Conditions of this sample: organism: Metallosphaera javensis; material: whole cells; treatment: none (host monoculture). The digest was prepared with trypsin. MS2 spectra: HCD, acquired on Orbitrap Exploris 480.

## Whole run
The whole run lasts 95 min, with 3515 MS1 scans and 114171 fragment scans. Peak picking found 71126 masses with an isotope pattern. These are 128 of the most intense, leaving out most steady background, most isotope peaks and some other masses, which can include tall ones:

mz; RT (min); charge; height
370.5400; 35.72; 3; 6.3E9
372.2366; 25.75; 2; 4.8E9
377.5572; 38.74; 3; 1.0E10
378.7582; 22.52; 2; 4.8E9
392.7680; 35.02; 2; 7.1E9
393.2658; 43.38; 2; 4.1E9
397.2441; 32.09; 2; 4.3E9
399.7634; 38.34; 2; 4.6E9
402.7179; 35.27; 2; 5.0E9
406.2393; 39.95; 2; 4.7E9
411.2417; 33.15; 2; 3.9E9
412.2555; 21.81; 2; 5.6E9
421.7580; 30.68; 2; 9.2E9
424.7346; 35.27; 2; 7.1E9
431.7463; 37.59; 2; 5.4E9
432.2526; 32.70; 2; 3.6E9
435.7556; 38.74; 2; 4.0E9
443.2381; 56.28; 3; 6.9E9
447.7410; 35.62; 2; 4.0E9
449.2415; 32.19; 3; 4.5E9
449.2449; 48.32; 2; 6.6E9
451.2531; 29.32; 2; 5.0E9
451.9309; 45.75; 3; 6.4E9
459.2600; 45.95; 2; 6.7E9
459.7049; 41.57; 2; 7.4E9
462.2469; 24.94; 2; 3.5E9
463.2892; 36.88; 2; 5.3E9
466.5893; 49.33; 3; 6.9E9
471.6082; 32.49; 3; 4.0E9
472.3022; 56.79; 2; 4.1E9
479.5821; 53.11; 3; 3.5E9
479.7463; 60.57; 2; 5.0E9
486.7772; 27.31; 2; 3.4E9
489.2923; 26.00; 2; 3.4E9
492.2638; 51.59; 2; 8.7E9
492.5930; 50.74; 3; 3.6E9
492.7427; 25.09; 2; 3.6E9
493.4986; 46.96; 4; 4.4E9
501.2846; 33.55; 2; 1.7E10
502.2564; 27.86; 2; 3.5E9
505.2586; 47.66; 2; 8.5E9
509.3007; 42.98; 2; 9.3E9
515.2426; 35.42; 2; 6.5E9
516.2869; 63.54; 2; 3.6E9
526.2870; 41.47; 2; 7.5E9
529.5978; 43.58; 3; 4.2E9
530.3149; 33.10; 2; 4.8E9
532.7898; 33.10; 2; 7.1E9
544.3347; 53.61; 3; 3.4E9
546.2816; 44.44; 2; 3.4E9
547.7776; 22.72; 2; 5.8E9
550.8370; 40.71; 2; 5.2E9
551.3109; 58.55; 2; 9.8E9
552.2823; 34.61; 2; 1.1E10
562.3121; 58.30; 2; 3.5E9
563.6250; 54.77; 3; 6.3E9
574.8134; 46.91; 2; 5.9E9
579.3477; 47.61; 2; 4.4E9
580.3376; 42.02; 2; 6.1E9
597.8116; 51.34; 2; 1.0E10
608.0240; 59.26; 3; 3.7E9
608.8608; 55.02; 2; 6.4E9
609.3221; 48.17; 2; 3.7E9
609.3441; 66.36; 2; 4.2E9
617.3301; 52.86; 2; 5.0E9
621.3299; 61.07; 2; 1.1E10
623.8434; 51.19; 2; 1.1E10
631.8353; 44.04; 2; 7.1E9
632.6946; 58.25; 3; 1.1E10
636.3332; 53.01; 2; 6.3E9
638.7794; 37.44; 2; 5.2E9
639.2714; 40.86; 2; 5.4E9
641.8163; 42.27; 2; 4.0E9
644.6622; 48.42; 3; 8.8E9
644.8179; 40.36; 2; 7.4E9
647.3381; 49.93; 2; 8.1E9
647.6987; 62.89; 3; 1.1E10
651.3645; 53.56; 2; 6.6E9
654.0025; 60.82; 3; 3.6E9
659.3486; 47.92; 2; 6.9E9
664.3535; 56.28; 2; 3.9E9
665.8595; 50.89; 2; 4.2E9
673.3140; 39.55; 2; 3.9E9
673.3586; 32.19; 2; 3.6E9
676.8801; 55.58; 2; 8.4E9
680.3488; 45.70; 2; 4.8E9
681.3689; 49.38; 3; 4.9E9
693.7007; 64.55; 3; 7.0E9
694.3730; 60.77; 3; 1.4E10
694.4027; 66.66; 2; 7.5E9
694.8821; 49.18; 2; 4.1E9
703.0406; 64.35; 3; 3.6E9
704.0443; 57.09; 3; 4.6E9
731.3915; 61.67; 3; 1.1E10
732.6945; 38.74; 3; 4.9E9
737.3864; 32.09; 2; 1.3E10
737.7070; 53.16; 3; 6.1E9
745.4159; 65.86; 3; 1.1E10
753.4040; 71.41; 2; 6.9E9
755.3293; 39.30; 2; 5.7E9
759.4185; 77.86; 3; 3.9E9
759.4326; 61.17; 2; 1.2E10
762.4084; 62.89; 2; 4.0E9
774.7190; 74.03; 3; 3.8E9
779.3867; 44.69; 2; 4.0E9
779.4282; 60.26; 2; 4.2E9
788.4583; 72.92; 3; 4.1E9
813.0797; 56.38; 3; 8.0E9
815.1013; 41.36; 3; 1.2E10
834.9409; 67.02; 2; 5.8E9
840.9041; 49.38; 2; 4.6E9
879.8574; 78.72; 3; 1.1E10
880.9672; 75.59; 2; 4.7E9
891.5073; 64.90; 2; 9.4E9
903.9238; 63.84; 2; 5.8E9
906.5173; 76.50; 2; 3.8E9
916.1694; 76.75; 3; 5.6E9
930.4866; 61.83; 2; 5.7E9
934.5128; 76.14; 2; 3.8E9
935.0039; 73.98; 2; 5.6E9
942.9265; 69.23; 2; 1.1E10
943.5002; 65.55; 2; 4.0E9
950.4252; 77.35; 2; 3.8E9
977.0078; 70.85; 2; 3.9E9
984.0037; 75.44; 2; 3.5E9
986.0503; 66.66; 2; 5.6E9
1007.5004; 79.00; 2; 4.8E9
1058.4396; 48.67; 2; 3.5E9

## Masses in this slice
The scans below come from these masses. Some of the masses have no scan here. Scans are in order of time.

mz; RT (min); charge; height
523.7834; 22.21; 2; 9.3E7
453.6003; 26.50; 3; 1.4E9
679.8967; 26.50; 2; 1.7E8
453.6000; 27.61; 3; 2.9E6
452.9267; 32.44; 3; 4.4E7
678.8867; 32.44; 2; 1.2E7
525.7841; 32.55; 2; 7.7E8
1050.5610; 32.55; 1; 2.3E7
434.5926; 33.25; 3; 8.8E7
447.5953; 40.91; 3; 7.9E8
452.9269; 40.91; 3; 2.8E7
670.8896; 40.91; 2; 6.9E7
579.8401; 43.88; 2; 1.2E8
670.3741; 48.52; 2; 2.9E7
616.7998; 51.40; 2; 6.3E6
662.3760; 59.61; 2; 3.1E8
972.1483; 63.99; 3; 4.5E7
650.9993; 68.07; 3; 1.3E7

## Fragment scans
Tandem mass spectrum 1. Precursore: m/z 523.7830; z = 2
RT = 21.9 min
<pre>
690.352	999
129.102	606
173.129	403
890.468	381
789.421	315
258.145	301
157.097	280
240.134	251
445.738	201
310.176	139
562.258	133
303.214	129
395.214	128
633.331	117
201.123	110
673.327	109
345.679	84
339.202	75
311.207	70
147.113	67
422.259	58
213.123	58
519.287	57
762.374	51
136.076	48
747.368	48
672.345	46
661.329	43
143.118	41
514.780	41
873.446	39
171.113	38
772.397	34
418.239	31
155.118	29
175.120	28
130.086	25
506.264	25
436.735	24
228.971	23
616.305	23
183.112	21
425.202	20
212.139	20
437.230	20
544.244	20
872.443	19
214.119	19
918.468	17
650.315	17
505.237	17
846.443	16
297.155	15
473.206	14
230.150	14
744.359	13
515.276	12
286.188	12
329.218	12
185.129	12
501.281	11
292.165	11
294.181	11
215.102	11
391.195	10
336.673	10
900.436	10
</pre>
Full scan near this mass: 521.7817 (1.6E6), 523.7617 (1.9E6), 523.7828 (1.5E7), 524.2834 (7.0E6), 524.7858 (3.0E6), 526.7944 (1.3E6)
Best match: GVTVGNTDRK
Reliability: confident, 99%
Close rivals: none
Fragment annotation:
a(2)+: 129.102
y(1)-NH3+: 130.086
y(1)+: 147.113
b(2)+: 157.097
internal VT-CO: 173.129
internal VT-H2O: 183.112
internal VT: 201.123
a(3)+: 230.150
b(3)-H2O+: 240.134
b(3)+: 258.145
y(2)-NH3+: 286.188
y(2)+: 303.214
y(6)-H2O++: 336.673
b(4)-H2O+: 339.202
y(6)++: 345.679
y(7)++: 395.214
y(3)+: 418.239
y(8)-H2O++: 436.735
y(8)++: 445.738
y(4)-H2O+: 501.281
prec-H2O++: 514.780
y(4)+: 519.287
y(5)-NH3+: 616.305
y(5)+: 633.331
y(6)-H2O+: 672.345
y(6)-NH3+: 673.327
y(6)+: 690.352
b(8)+: 744.359
y(7)-NH3+: 772.397
y(7)+: 789.421
y(8)-NH3+: 873.446
y(8)+: 890.468

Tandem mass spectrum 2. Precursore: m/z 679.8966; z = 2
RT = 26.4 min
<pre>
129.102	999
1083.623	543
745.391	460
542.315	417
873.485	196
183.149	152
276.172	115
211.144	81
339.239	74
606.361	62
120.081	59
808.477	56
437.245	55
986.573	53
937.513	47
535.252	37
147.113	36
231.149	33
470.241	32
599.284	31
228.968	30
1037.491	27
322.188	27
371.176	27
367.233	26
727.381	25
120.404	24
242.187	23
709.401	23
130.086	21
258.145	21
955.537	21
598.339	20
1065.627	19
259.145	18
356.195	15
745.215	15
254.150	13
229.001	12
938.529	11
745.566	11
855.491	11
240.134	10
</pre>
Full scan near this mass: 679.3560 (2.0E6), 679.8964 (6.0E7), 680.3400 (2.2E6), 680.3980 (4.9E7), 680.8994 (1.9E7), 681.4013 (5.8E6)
Best match: FKPIKPLC(+57.02)VEK
Reliability: confident, 99%
Close rivals: none
Fragment annotation:
F immonium: 120.081
y(1)-H2O+: 129.102
y(1)-NH3+: 130.086
y(1)+: 147.113
internal PI-CO: 183.149
internal PI: 211.144
internal IK: 242.187
y(2)-H2O+: 258.145
b(2)-NH3+: 259.145
b(2)+: 276.172
internal KPI: 339.239
b(3)-NH3+: 356.195
internal PLC(+57.02): 371.176
y(7)++: 437.245
internal PLC(+57.02)V: 470.241
y(4)+: 535.252
b(9)++: 542.315
b(10)-NH3++: 598.339
internal PLC(+57.02)VE: 599.284
y(10)++: 606.361
internal PIKPLC(+57.02): 709.401
y(6)-H2O+: 727.381
y(6)+: 745.391
y(7)-H2O+: 855.491
y(7)+: 873.485
y(8)+: 986.573
b(9)-H2O+: 1065.627
b(9)+: 1083.623

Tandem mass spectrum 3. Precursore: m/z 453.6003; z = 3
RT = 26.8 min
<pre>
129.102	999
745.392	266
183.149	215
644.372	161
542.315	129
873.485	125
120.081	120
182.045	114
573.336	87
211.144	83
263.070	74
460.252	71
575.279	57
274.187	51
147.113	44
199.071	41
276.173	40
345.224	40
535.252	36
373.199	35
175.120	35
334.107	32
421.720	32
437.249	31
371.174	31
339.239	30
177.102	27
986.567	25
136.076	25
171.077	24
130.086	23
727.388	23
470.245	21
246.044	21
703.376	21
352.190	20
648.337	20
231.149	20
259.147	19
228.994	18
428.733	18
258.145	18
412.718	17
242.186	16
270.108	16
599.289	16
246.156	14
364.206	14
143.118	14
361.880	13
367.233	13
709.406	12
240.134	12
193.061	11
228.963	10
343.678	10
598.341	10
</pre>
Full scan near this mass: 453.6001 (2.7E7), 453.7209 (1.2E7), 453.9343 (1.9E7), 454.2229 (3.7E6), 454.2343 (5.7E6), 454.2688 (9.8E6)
The same neutral mass as scan 2, in a different charge state and at about the same time. Recurring here: scan 2's b(2)+, b(9)++, y(1)+, y(4)+, y(6)+, y(7)+, y(7)++ and y(8)+.
Best match: FKPIKPLC(+57.02)VEK
Reliability: confident, 99%
Close rivals: none
Fragment annotation:
F immonium: 120.081
y(1)-H2O+: 129.102
y(1)-NH3+: 130.086
y(1)+: 147.113
y(2)-H2O+: 258.145
b(2)-NH3+: 259.147
b(2)+: 276.173
internal KPI: 339.239
a(3)+: 345.224
y(9)+++: 361.880
internal PLC(+57.02): 371.174
y(6)++: 373.199
y(7)-NH3++: 428.733
y(7)++: 437.249
internal PLC(+57.02)V: 470.245
y(4)+: 535.252
b(9)++: 542.315
internal PLC(+57.02)VE: 599.289
y(5)+: 648.337
internal PIKPLC(+57.02): 709.406
y(6)-H2O+: 727.388
y(6)+: 745.392
y(7)+: 873.485
y(8)+: 986.567

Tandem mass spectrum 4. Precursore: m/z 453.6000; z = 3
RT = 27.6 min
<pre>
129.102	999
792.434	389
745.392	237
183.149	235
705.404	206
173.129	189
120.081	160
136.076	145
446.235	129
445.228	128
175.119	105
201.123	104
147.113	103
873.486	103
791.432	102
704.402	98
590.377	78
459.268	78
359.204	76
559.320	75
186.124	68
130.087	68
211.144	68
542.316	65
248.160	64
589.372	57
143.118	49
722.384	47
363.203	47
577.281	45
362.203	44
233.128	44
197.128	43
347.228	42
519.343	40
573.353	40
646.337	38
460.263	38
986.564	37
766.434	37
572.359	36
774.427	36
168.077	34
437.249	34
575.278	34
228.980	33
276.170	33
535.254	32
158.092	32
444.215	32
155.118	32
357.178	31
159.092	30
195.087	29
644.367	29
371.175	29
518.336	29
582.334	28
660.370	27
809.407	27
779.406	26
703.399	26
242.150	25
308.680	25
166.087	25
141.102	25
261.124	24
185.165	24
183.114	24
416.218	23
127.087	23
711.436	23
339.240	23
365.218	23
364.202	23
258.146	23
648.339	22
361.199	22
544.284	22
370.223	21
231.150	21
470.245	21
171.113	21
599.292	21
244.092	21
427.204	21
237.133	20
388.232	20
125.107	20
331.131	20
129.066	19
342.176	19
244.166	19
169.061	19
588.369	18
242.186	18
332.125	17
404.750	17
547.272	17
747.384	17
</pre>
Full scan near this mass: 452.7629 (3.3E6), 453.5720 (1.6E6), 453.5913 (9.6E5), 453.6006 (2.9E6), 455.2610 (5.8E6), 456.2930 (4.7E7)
The same neutral mass as scan 2, at another charge. The peaks in common include scan 2's b(2)+, y(1)+, y(4)+, y(6)+, y(7)+, y(7)++ and y(8)+.
Best match: FKPIKPLC(+57.02)VEK
Reliability: confident, 99%
Close rivals: none
Fragment annotation:
F immonium: 120.081
y(1)-H2O+: 129.102
y(1)-NH3+: 130.087
y(1)+: 147.113
y(2)-H2O+: 258.146
b(2)+: 276.170
b(6)-H2O++: 347.228
y(7)++: 437.249
y(4)+: 535.254
y(5)+: 648.339
y(6)+: 745.392
y(7)+: 873.486
y(8)+: 986.564

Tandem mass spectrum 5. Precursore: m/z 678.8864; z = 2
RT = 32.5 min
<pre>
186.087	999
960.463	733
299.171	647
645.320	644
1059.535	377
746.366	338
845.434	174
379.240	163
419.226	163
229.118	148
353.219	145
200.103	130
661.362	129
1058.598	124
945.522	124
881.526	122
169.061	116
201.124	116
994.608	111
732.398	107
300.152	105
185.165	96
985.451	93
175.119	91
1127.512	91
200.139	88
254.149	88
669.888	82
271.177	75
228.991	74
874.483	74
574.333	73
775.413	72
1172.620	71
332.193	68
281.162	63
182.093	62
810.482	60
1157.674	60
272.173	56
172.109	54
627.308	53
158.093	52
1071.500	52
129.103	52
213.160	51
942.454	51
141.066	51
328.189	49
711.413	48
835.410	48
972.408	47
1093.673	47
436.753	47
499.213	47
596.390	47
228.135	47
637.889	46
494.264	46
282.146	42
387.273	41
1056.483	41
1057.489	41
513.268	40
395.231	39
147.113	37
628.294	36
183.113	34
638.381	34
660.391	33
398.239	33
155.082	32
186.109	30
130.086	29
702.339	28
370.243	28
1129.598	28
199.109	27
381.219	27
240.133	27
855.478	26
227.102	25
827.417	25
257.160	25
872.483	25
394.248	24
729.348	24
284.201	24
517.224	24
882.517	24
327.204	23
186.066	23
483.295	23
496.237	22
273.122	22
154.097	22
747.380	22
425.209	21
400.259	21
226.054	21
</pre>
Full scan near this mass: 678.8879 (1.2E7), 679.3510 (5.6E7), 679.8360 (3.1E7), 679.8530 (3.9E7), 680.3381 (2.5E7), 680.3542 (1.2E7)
Best match: QAVIAVDM(+15.99)IKPR
Reliability: confident, 99%
Close rivals: none
Fragment annotation:
y(1)-NH3+: 158.093
a(2)+: 172.109
y(1)+: 175.119
b(2)-H2O+: 182.093
b(2)+: 200.103
a(3)+: 271.177
y(2)+: 272.173
b(3)-H2O+: 281.162
b(3)-NH3+: 282.146
b(3)+: 299.171
b(4)-H2O+: 394.248
b(4)-NH3+: 395.231
b(5)+: 483.295
y(5)-CH4SO+: 596.390
y(5)+: 660.391
prec-H2O++: 669.888
y(6)-CH4SO+: 711.413
y(6)+: 775.413
y(7)-CH4SO+: 810.482
y(7)+: 874.483
y(8)-CH4SO+: 881.526
y(8)+: 945.522
y(9)-CH4SO+: 994.608
y(9)+: 1058.598
y(10)-CH4SO+: 1093.673
y(10)+: 1157.674

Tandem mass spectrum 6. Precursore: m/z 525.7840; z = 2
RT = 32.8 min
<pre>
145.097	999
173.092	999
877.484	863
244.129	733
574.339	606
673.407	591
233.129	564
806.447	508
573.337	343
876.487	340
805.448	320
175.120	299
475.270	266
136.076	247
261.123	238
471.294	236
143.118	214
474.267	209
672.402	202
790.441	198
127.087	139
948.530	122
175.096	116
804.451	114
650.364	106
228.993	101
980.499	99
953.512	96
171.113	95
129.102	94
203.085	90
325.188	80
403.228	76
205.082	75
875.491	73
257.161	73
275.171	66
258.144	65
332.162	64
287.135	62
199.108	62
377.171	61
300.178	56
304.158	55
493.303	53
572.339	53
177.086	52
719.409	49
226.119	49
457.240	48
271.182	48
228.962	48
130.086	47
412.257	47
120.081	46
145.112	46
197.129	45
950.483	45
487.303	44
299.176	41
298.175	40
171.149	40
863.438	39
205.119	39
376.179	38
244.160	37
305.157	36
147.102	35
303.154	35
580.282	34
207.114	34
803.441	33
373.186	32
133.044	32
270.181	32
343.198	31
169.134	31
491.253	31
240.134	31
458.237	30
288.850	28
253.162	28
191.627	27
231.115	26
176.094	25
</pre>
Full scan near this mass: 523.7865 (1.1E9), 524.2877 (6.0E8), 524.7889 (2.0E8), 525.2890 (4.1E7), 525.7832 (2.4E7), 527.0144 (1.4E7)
Best match: PYAFTPVQK
Reliability: probable, 90%
Close rivals: none
Fragment annotation:
F immonium: 120.081
y(1)-H2O+: 129.102
y(1)-NH3+: 130.086
Y immonium: 136.076
a(2)+: 233.129
y(2)-H2O+: 257.161
y(2)-NH3+: 258.144
b(2)+: 261.123
y(2)+: 275.171
b(3)+: 332.162
y(4)+: 471.294
y(5)+: 572.339
b(5)+: 580.282
y(6)+: 719.409
y(7)+: 790.441
y(8)+: 953.512

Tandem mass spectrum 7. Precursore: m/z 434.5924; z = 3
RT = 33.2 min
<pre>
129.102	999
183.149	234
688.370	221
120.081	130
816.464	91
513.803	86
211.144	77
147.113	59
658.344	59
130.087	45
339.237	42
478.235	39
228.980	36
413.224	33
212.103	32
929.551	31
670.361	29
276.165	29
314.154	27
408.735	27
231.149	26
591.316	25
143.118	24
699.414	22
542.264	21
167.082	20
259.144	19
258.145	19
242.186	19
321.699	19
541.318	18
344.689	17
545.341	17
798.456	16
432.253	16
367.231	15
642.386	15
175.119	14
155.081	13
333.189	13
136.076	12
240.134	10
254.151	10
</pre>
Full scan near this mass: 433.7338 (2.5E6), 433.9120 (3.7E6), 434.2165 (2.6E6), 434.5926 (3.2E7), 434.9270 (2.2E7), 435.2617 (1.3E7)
Against scan 4, this peptide measures about 57.02 Da lighter. Shared peaks include scan 4's y(1)+. Moved by the same mass, divided by the ion's charge: that scan's y(4)+ to 478.235, y(5)+ to 591.316, y(6)+ to 688.370, y(7)+ to 816.464, y(7)++ to 408.735.
Best match: FKPIKPLCVEK
Reliability: confident, 99%
Close rivals: none
Fragment annotation:
F immonium: 120.081
y(1)-H2O+: 129.102
y(1)-NH3+: 130.087
y(1)+: 147.113
y(2)-H2O+: 258.145
b(2)-NH3+: 259.144
internal PLC: 314.154
internal KPI: 339.237
y(6)++: 344.689
y(7)++: 408.735
internal PLCV: 413.224
y(4)+: 478.235
internal PLCVE: 542.264
y(5)+: 591.316
y(6)-H2O+: 670.361
y(6)+: 688.370
y(7)-H2O+: 798.456
y(7)+: 816.464
y(8)+: 929.551

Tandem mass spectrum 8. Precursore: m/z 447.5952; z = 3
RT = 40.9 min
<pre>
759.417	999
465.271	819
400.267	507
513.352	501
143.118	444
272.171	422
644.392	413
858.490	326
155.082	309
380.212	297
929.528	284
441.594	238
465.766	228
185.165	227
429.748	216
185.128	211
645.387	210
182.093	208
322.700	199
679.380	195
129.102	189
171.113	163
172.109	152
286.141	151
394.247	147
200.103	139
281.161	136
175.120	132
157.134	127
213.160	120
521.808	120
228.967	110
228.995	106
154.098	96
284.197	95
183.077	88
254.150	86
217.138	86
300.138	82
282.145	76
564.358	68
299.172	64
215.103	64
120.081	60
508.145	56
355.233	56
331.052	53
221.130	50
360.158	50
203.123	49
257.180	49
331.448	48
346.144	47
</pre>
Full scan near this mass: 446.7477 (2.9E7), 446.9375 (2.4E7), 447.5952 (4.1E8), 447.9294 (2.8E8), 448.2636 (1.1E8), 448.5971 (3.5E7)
Compared with scan 5, the neutral mass is about 15.99 Da lighter. Recurring here: that scan's b(2)+, b(3)+, y(1)+ and y(2)+. Moved by the same mass: scan 5's y(5)+ to 644.392, y(6)+ to 759.417, y(7)+ to 858.490, y(8)+ to 929.528.
Best match: QAVIAVDMIKPR
Reliability: confident, 99%
Close rivals: none
Fragment annotation:
internal AV-CO: 143.118
internal IA-CO: 157.134
internal AV: 171.113
a(2)+: 172.109
y(1)+: 175.120
b(2)-H2O+: 182.093
b(2)-NH3+: 183.077
internal IA: 185.128
internal VI-CO: 185.165
b(2)+: 200.103
internal VI: 213.160
internal VD: 215.103
y(4)++: 257.180
y(2)+: 272.171
b(3)-H2O+: 281.161
b(3)-NH3+: 282.145
internal AVI: 284.197
internal AVD: 286.141
b(3)+: 299.172
y(5)++: 322.700
internal VDM: 346.144
internal AVIA: 355.233
internal DMI: 360.158
y(6)++: 380.212
b(4)-H2O+: 394.247
y(3)+: 400.267
y(7)++: 429.748
prec-H2O+++: 441.594
y(8)++: 465.271
y(4)+: 513.352
y(9)++: 521.808
b(6)-H2O+: 564.358
y(5)+: 644.392
b(7)-H2O+: 679.380
y(6)+: 759.417
y(7)+: 858.490
y(8)+: 929.528

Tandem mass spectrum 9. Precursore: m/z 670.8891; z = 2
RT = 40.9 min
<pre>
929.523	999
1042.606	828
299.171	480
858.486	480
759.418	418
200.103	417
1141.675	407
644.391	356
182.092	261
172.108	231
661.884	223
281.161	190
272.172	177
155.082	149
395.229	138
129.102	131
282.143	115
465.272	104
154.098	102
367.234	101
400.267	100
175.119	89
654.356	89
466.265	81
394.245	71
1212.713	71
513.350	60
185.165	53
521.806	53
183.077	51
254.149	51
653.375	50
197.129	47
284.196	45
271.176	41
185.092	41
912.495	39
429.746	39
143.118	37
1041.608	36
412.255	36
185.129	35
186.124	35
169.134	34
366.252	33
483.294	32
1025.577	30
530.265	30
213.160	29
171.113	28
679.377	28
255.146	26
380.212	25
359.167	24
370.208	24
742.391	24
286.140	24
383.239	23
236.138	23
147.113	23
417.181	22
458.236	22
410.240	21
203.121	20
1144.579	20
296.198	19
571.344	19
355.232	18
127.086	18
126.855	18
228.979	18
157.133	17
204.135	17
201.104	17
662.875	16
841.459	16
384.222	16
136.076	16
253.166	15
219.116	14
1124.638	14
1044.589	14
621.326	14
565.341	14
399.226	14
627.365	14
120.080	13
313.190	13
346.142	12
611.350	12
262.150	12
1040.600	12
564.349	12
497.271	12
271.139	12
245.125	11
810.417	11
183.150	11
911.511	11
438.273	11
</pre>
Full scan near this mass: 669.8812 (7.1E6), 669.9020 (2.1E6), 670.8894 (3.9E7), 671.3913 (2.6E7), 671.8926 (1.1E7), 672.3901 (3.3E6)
The same neutral mass as scan 8, at another charge and at about the same time. Recurring here: scan 8's y(4)+, y(5)+, y(6)+, y(6)++, y(7)+, y(7)++, y(8)+ and y(9)++.
Best match: QAVIAVDMIKPR
Reliability: confident, 99%
Close rivals: none
Fragment annotation:
internal AV-CO: 143.118
internal IA-CO: 157.133
internal AV: 171.113
a(2)+: 172.108
y(1)+: 175.119
b(2)-H2O+: 182.092
b(2)-NH3+: 183.077
internal IA: 185.129
internal VI-CO: 185.165
b(2)+: 200.103
b(2)+ 13C: 201.104
internal VI: 213.160
y(2)-NH3+: 255.146
a(3)+: 271.176
y(2)+: 272.172
b(3)-H2O+: 281.161
b(3)-NH3+: 282.143
internal AVI: 284.196
internal AVD: 286.140
b(3)+: 299.171
internal VDM: 346.142
internal AVIA: 355.232
y(6)++: 380.212
y(3)-NH3+: 383.239
b(4)-H2O+: 394.245
b(4)-NH3+: 395.229
internal IAVD: 399.226
y(3)+: 400.267
b(4)+: 412.255
internal AVDM: 417.181
y(7)++: 429.746
b(5)-NH3+: 466.265
b(5)+: 483.294
y(4)+: 513.350
y(9)++: 521.806
b(6)-H2O+: 564.349
y(10)++: 571.344
y(5)-NH3+: 627.365
y(5)+: 644.391
prec-H2O++: 661.884
b(7)-H2O+: 679.377
y(6)-NH3+: 742.391
y(6)+: 759.418
b(8)-H2O+: 810.417
y(7)-NH3+: 841.459
y(7)+: 858.486
y(8)-H2O+: 911.511
y(8)-NH3+: 912.495
y(8)+: 929.523
y(9)-NH3+: 1025.577
y(9)+: 1042.606
y(10)+: 1141.675
y(11)+: 1212.713

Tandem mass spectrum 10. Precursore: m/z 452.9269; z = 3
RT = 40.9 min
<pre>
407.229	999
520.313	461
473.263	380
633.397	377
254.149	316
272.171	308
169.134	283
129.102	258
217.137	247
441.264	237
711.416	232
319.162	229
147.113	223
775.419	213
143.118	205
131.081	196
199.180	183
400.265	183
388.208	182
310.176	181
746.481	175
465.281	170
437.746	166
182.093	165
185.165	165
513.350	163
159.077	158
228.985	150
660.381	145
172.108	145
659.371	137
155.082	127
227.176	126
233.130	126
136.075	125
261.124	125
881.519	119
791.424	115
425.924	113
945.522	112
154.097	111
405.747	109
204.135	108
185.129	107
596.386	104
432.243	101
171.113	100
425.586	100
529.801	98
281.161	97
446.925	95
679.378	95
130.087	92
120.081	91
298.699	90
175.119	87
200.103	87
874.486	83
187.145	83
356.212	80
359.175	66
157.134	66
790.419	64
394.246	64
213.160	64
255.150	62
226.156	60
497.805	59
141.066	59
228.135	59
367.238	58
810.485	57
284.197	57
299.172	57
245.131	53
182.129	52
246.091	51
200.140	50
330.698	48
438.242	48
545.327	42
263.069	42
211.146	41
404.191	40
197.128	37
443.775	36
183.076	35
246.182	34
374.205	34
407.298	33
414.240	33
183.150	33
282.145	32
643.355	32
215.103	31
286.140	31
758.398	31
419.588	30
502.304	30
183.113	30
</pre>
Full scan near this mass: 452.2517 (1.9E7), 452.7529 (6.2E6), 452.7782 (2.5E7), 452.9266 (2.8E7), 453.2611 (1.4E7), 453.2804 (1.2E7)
Same neutral mass as scan 5, at another charge, but 8 min later. Shared peaks include scan 5's b(2)+, b(3)+, y(1)+, y(2)+, y(5)+, y(6)+, y(7)+ and y(8)+.
Best match: QAVIAVDM(+15.99)IKPR
Reliability: confident, 99%
Close rivals: none
Fragment annotation:
a(2)+: 172.108
y(1)+: 175.119
b(2)-H2O+: 182.093
b(2)-NH3+: 183.076
b(2)+: 200.103
y(2)-NH3+: 255.150
y(2)+: 272.171
b(3)-H2O+: 281.161
b(3)-NH3+: 282.145
internal AVI: 284.197
internal AVD: 286.140
y(5)-CH4SO++: 298.699
b(3)+: 299.172
y(5)++: 330.698
y(6)-CH4SO++: 356.212
y(6)++: 388.208
b(4)-H2O+: 394.246
y(3)+: 400.265
y(7)-CH4SO++: 405.747
y(7)++: 437.746
y(8)-CH4SO++: 441.264
prec-H2O+++: 446.925
b(5)-H2O+: 465.281
y(8)++: 473.263
y(9)-CH4SO++: 497.805
y(4)+: 513.350
y(9)++: 529.801
y(5)-CH4SO+: 596.386
y(5)-NH3+: 643.355
y(5)+: 660.381
b(7)-H2O+: 679.378
y(6)-CH4SO+: 711.416
y(6)-NH3+: 758.398
y(6)+: 775.419
y(7)-CH4SO+: 810.485
y(7)+: 874.486
y(8)-CH4SO+: 881.519
y(8)+: 945.522

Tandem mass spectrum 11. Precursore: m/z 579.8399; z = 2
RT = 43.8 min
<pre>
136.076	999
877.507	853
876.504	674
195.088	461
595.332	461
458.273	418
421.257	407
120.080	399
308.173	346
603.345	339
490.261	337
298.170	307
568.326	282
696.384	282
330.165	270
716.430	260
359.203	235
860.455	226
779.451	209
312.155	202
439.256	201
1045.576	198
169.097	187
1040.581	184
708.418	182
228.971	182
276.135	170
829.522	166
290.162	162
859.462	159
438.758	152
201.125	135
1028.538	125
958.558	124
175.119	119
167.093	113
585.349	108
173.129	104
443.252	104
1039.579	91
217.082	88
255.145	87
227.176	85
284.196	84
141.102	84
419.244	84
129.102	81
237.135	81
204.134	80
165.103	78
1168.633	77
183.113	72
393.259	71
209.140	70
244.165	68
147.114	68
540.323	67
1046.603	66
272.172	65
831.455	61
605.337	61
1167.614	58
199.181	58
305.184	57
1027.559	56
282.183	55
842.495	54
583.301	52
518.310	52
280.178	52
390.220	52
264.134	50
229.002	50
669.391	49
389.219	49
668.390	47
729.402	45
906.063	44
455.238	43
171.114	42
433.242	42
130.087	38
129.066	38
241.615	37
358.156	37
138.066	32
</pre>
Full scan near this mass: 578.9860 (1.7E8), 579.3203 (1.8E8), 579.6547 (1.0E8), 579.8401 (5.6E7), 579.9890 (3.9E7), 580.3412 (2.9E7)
Best match: ISELLLGGASAK
Reliability: confident, 99%
Close rivals: none
Fragment annotation:
y(1)-H2O+: 129.102
y(1)-NH3+: 130.087
y(1)+: 147.114
a(2)+: 173.129
b(2)-H2O+: 183.113
b(2)+: 201.125
internal LLG: 284.196
y(3)+: 305.184
b(3)-H2O+: 312.155
b(3)+: 330.165
y(5)+: 433.242
b(4)+: 443.252
y(6)+: 490.261
y(7)+: 603.345
b(7)-H2O+: 708.418
y(8)+: 716.430
y(9)+: 829.522
y(10)+: 958.558
y(11)-H2O+: 1027.559
y(11)+: 1045.576
Probably mixed in: HGIIFQYPAIHVSPR (3+), giving y(1)+ 175.119, b(2)+ 195.088, y(2)+ 272.172, b(3)+ 308.173, y(3)+ 359.203, b(4)+ 421.257, y(4)+ 458.273, b(5)+ 568.326, y(5)+ 595.332, b(6)+ 696.384, y(7)+ 779.451, y(8)+ 876.504

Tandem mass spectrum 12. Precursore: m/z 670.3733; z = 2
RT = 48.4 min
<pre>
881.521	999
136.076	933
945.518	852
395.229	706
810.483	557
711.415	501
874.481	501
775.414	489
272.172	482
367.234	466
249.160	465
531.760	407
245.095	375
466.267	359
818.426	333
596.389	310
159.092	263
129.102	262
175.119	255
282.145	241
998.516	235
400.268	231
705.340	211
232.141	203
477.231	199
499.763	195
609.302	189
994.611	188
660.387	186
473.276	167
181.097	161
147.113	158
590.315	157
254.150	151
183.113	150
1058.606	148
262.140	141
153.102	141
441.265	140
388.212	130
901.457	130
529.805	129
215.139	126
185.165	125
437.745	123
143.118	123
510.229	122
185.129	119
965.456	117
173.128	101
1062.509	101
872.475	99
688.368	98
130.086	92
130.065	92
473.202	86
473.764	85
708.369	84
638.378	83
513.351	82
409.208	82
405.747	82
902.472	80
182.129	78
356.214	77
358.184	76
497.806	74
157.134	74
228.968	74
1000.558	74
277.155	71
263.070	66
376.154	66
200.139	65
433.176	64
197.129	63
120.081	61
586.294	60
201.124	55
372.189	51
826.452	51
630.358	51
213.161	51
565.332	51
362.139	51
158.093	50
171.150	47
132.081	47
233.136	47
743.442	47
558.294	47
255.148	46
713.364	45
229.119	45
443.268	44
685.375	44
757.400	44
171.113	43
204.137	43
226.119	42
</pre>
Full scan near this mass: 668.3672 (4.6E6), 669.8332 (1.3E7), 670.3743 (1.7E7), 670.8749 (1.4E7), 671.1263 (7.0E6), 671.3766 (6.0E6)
Against scan 5, this peptide measures about 17.03 Da lighter. Shared peaks include scan 5's y(1)+, y(2)+, y(5)+, y(6)+, y(7)+, y(8)+ and y(9)+. Shifted by that mass: that scan's b(3)+ to 282.145, b(5)+ to 466.267.
Best match: (-17.03)-QAVIAVDM(+15.99)IKPR
Reliability: confident, 99%
Close rivals: none
Fragment annotation:
y(1)-NH3+: 158.093
y(1)+: 175.119
a(3)+: 254.150
y(2)-NH3+: 255.148
y(2)+: 272.172
b(3)+: 282.145
y(6)-CH4SO++: 356.214
internal VDM(+15.99): 362.139
a(4)+: 367.234
internal DM(+15.99)I: 376.154
y(6)++: 388.212
b(4)+: 395.229
y(3)+: 400.268
y(7)-CH4SO++: 405.747
internal AVDM(+15.99): 433.176
y(7)++: 437.745
b(5)+: 466.267
y(9)-CH4SO++: 497.806
y(4)+: 513.351
y(9)++: 529.805
b(6)+: 565.332
y(5)-CH4SO+: 596.389
prec-CH4SO++: 638.378
y(5)+: 660.387
y(6)-CH4SO+: 711.415
y(6)-H2O+: 757.400
y(6)+: 775.414
y(7)-CH4SO+: 810.483
y(7)+: 874.481
y(8)-CH4SO+: 881.521
y(8)+: 945.518
y(9)-CH4SO+: 994.611
y(9)+: 1058.606
Probably mixed in: YLPM(+15.99)IDISQDK (2+), giving y(1)+ 147.113, y(2)+ 262.140, b(2)+ 277.155, y(4)+ 477.231, y(5)+ 590.315, y(6)+ 705.340, y(7)+ 818.426, y(8)+ 965.456, y(9)+ 1062.509

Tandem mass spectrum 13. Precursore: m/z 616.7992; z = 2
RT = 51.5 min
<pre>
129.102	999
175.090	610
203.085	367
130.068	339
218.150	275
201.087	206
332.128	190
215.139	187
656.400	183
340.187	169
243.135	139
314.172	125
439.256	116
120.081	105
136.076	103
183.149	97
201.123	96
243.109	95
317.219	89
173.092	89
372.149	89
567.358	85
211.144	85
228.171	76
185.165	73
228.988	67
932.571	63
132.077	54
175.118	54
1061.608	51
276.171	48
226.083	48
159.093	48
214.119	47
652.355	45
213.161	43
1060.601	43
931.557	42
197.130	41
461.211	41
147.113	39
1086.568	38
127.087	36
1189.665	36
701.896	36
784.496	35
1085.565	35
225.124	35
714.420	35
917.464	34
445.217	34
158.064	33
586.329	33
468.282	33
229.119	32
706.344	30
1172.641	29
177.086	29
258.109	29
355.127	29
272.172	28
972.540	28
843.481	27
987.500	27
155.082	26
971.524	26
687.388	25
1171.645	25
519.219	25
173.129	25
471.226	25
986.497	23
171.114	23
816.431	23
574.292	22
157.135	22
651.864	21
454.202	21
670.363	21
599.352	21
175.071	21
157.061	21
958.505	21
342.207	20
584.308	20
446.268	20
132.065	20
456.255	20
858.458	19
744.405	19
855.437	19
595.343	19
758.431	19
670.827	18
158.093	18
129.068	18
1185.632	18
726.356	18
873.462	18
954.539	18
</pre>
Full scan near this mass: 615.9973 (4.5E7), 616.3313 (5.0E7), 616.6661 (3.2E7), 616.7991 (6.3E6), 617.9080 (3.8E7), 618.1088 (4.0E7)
Best match: EWTELLGNDR
Reliability: likely, 75%
Close rivals: something else [unlikely, 25%]
Fragment annotation:
y(1)-NH3+: 158.093
W immonium: 159.093
y(1)+: 175.118
y(4)+: 461.211
y(5)+: 574.292
y(6)-NH3+: 670.363
y(6)+: 687.388
y(7)+: 816.431
y(8)+: 917.464
Probably mixed in: MAELVNQEFKPLEVKA (3+), giving b(2)+ 203.085, y(2)+ 218.150, y(3)+ 317.219, b(3)+ 332.128, y(6)+ 656.400, y(7)+ 784.496, y(8)+ 931.557, y(9)+ 1060.601

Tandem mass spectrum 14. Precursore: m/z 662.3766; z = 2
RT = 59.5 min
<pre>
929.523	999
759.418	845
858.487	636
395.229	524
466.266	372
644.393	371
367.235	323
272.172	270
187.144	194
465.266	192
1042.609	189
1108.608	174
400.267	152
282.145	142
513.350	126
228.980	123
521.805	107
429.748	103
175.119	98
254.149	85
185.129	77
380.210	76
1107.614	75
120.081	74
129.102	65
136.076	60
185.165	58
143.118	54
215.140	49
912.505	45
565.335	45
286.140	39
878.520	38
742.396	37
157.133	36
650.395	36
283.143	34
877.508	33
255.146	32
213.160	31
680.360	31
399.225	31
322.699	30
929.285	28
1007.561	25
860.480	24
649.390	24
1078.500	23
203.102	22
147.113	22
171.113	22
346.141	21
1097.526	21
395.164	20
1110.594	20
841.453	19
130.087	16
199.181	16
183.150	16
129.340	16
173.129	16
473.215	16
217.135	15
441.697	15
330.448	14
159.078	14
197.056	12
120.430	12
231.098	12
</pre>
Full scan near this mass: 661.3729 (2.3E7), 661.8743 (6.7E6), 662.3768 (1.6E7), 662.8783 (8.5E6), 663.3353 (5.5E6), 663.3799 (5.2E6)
Relative to scan 12, this peptide measures about 15.99 Da lighter. The peaks in common include that scan's b(3)+, b(4)+, b(5)+, b(6)+, y(1)+, y(2)+, y(3)+ and y(4)+. Moved by the same mass, divided by the ion's charge: that scan's y(5)+ to 644.393, y(6)+ to 759.418, y(6)++ to 380.210, y(7)+ to 858.487, y(7)++ to 429.748.
Best match: (-17.03)-QAVIAVDMIKPR
Reliability: confident, 99%
Close rivals: none
Fragment annotation:
internal AV-CO: 143.118
internal IA-CO: 157.133
internal AV: 171.113
y(1)+: 175.119
internal IA: 185.129
internal VI-CO: 185.165
internal VI: 213.160
a(3)+: 254.149
y(2)-NH3+: 255.146
y(2)+: 272.172
b(3)+: 282.145
internal AVD: 286.140
internal VDM: 346.141
a(4)+: 367.235
y(6)++: 380.210
b(4)+: 395.229
internal IAVD: 399.225
y(3)+: 400.267
y(7)++: 429.748
y(8)++: 465.266
b(5)+: 466.266
y(4)+: 513.350
y(9)++: 521.805
b(6)+: 565.335
y(5)+: 644.393
b(7)+: 680.360
y(6)-NH3+: 742.396
y(6)+: 759.418
y(7)-NH3+: 841.453
y(7)+: 858.487
y(8)-NH3+: 912.505
y(8)+: 929.523
y(9)+: 1042.609

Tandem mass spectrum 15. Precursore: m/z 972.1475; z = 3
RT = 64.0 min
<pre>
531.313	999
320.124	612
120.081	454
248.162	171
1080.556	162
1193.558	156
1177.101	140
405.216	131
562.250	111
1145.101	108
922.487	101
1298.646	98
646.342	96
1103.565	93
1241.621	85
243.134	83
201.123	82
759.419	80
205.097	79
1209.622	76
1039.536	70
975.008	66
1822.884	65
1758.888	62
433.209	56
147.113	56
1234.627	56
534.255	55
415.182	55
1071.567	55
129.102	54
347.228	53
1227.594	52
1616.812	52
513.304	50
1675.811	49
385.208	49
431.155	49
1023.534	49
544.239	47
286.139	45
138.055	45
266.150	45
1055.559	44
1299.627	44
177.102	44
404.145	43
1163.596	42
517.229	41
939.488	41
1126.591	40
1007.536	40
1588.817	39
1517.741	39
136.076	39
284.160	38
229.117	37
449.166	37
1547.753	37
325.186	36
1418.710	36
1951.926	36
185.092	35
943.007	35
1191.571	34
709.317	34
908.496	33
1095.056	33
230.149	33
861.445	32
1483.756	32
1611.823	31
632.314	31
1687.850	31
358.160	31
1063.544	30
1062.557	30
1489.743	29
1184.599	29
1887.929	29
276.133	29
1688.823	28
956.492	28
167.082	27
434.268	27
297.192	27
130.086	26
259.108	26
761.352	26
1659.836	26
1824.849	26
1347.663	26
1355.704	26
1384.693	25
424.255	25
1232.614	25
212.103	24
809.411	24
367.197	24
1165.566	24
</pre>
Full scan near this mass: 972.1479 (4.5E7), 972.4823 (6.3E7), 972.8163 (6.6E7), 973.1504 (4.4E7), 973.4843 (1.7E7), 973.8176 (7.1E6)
Best match: FGDLEFQEARPGGLVAMGTYLDPSITK isolated at M+2
Reliability: probable, 90%
Close rivals: none
Fragment annotation:
F immonium: 120.081
y(1)-H2O+: 129.102
y(1)-NH3+: 130.086
Y immonium: 136.076
y(1)+: 147.113
a(2)+: 177.102
b(2)+: 205.097
internal PGG: 212.103
y(2)-H2O+: 230.149
y(2)+: 248.162
internal GDL: 286.139
b(3)+: 320.124
internal PGGL: 325.186
internal DLE: 358.160
a(4)+: 405.216
internal GDLE: 415.182
internal PGGLV: 424.255
b(4)+: 433.209
a(5)+: 534.255
b(5)-H2O+: 544.239
b(5)+: 562.250
b(6)+: 709.317
a(10)+: 1165.566
b(10)+: 1193.558
a(14)+: 1489.743
b(14)+: 1517.741
a(15)+: 1588.817
b(15)+: 1616.812
b(16)+: 1687.850

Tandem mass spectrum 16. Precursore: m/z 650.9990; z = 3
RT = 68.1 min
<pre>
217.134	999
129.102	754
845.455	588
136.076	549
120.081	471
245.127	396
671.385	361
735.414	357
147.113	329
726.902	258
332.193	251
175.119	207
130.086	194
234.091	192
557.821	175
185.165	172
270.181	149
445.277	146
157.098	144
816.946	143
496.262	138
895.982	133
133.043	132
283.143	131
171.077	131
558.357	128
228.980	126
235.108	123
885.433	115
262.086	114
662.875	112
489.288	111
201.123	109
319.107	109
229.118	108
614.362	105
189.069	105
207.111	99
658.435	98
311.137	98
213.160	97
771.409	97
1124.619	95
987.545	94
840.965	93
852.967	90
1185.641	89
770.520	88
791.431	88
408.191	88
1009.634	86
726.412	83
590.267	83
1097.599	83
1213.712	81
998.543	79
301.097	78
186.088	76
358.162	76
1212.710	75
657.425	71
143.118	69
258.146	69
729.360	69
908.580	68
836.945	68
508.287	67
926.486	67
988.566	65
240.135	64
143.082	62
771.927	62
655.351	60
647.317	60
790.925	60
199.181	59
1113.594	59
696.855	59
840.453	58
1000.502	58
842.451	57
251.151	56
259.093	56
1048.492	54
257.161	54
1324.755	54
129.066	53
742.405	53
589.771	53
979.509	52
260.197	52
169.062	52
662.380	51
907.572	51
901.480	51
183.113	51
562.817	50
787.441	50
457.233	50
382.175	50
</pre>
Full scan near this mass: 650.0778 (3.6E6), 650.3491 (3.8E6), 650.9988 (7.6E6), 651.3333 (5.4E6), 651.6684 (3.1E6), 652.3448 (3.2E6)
Best match: C(+57.02)TGYQNIVNAILDASRR
Reliability: confident, 99%
Close rivals: none
Fragment annotation:
a(1)+: 133.043
Y immonium: 136.076
y(1)+: 175.119
a(2)+: 234.091
b(2)+: 262.086
b(3)-H2O+: 301.097
b(3)+: 319.107
y(4)+: 489.288
y(9)++: 508.287
y(10)++: 557.821
y(11)++: 614.362
y(12)-H2O++: 662.380
y(12)-NH3++: 662.875
y(12)++: 671.385
y(13)-H2O++: 726.412
y(13)-NH3++: 726.902
y(13)++: 735.414
y(14)++: 816.946
y(15)-NH3++: 836.945
y(15)++: 845.455
y(16)++: 895.982
y(9)-NH3+: 998.543
y(10)-NH3+: 1097.599

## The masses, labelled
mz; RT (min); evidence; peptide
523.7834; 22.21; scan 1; GVTVGNTDRK
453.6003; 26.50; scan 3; FKPIKPLC(+57.02)VEK
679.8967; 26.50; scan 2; FKPIKPLC(+57.02)VEK
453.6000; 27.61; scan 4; FKPIKPLC(+57.02)VEK
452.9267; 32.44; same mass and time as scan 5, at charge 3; QAVIAVDM(+15.99)IKPR
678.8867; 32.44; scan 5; QAVIAVDM(+15.99)IKPR
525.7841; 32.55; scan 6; PYAFTPVQK
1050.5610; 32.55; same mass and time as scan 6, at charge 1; PYAFTPVQK
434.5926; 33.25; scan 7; FKPIKPLCVEK
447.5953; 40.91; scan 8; QAVIAVDMIKPR
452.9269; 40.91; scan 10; QAVIAVDM(+15.99)IKPR
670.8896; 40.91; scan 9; QAVIAVDMIKPR
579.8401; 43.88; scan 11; ISELLLGGASAK
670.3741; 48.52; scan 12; (-17.03)-QAVIAVDM(+15.99)IKPR
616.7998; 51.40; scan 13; EWTELLGNDR (uncertain)
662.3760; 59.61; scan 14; (-17.03)-QAVIAVDMIKPR
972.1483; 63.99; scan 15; FGDLEFQEARPGGLVAMGTYLDPSITK isolated at M+2
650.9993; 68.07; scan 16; C(+57.02)TGYQNIVNAILDASRR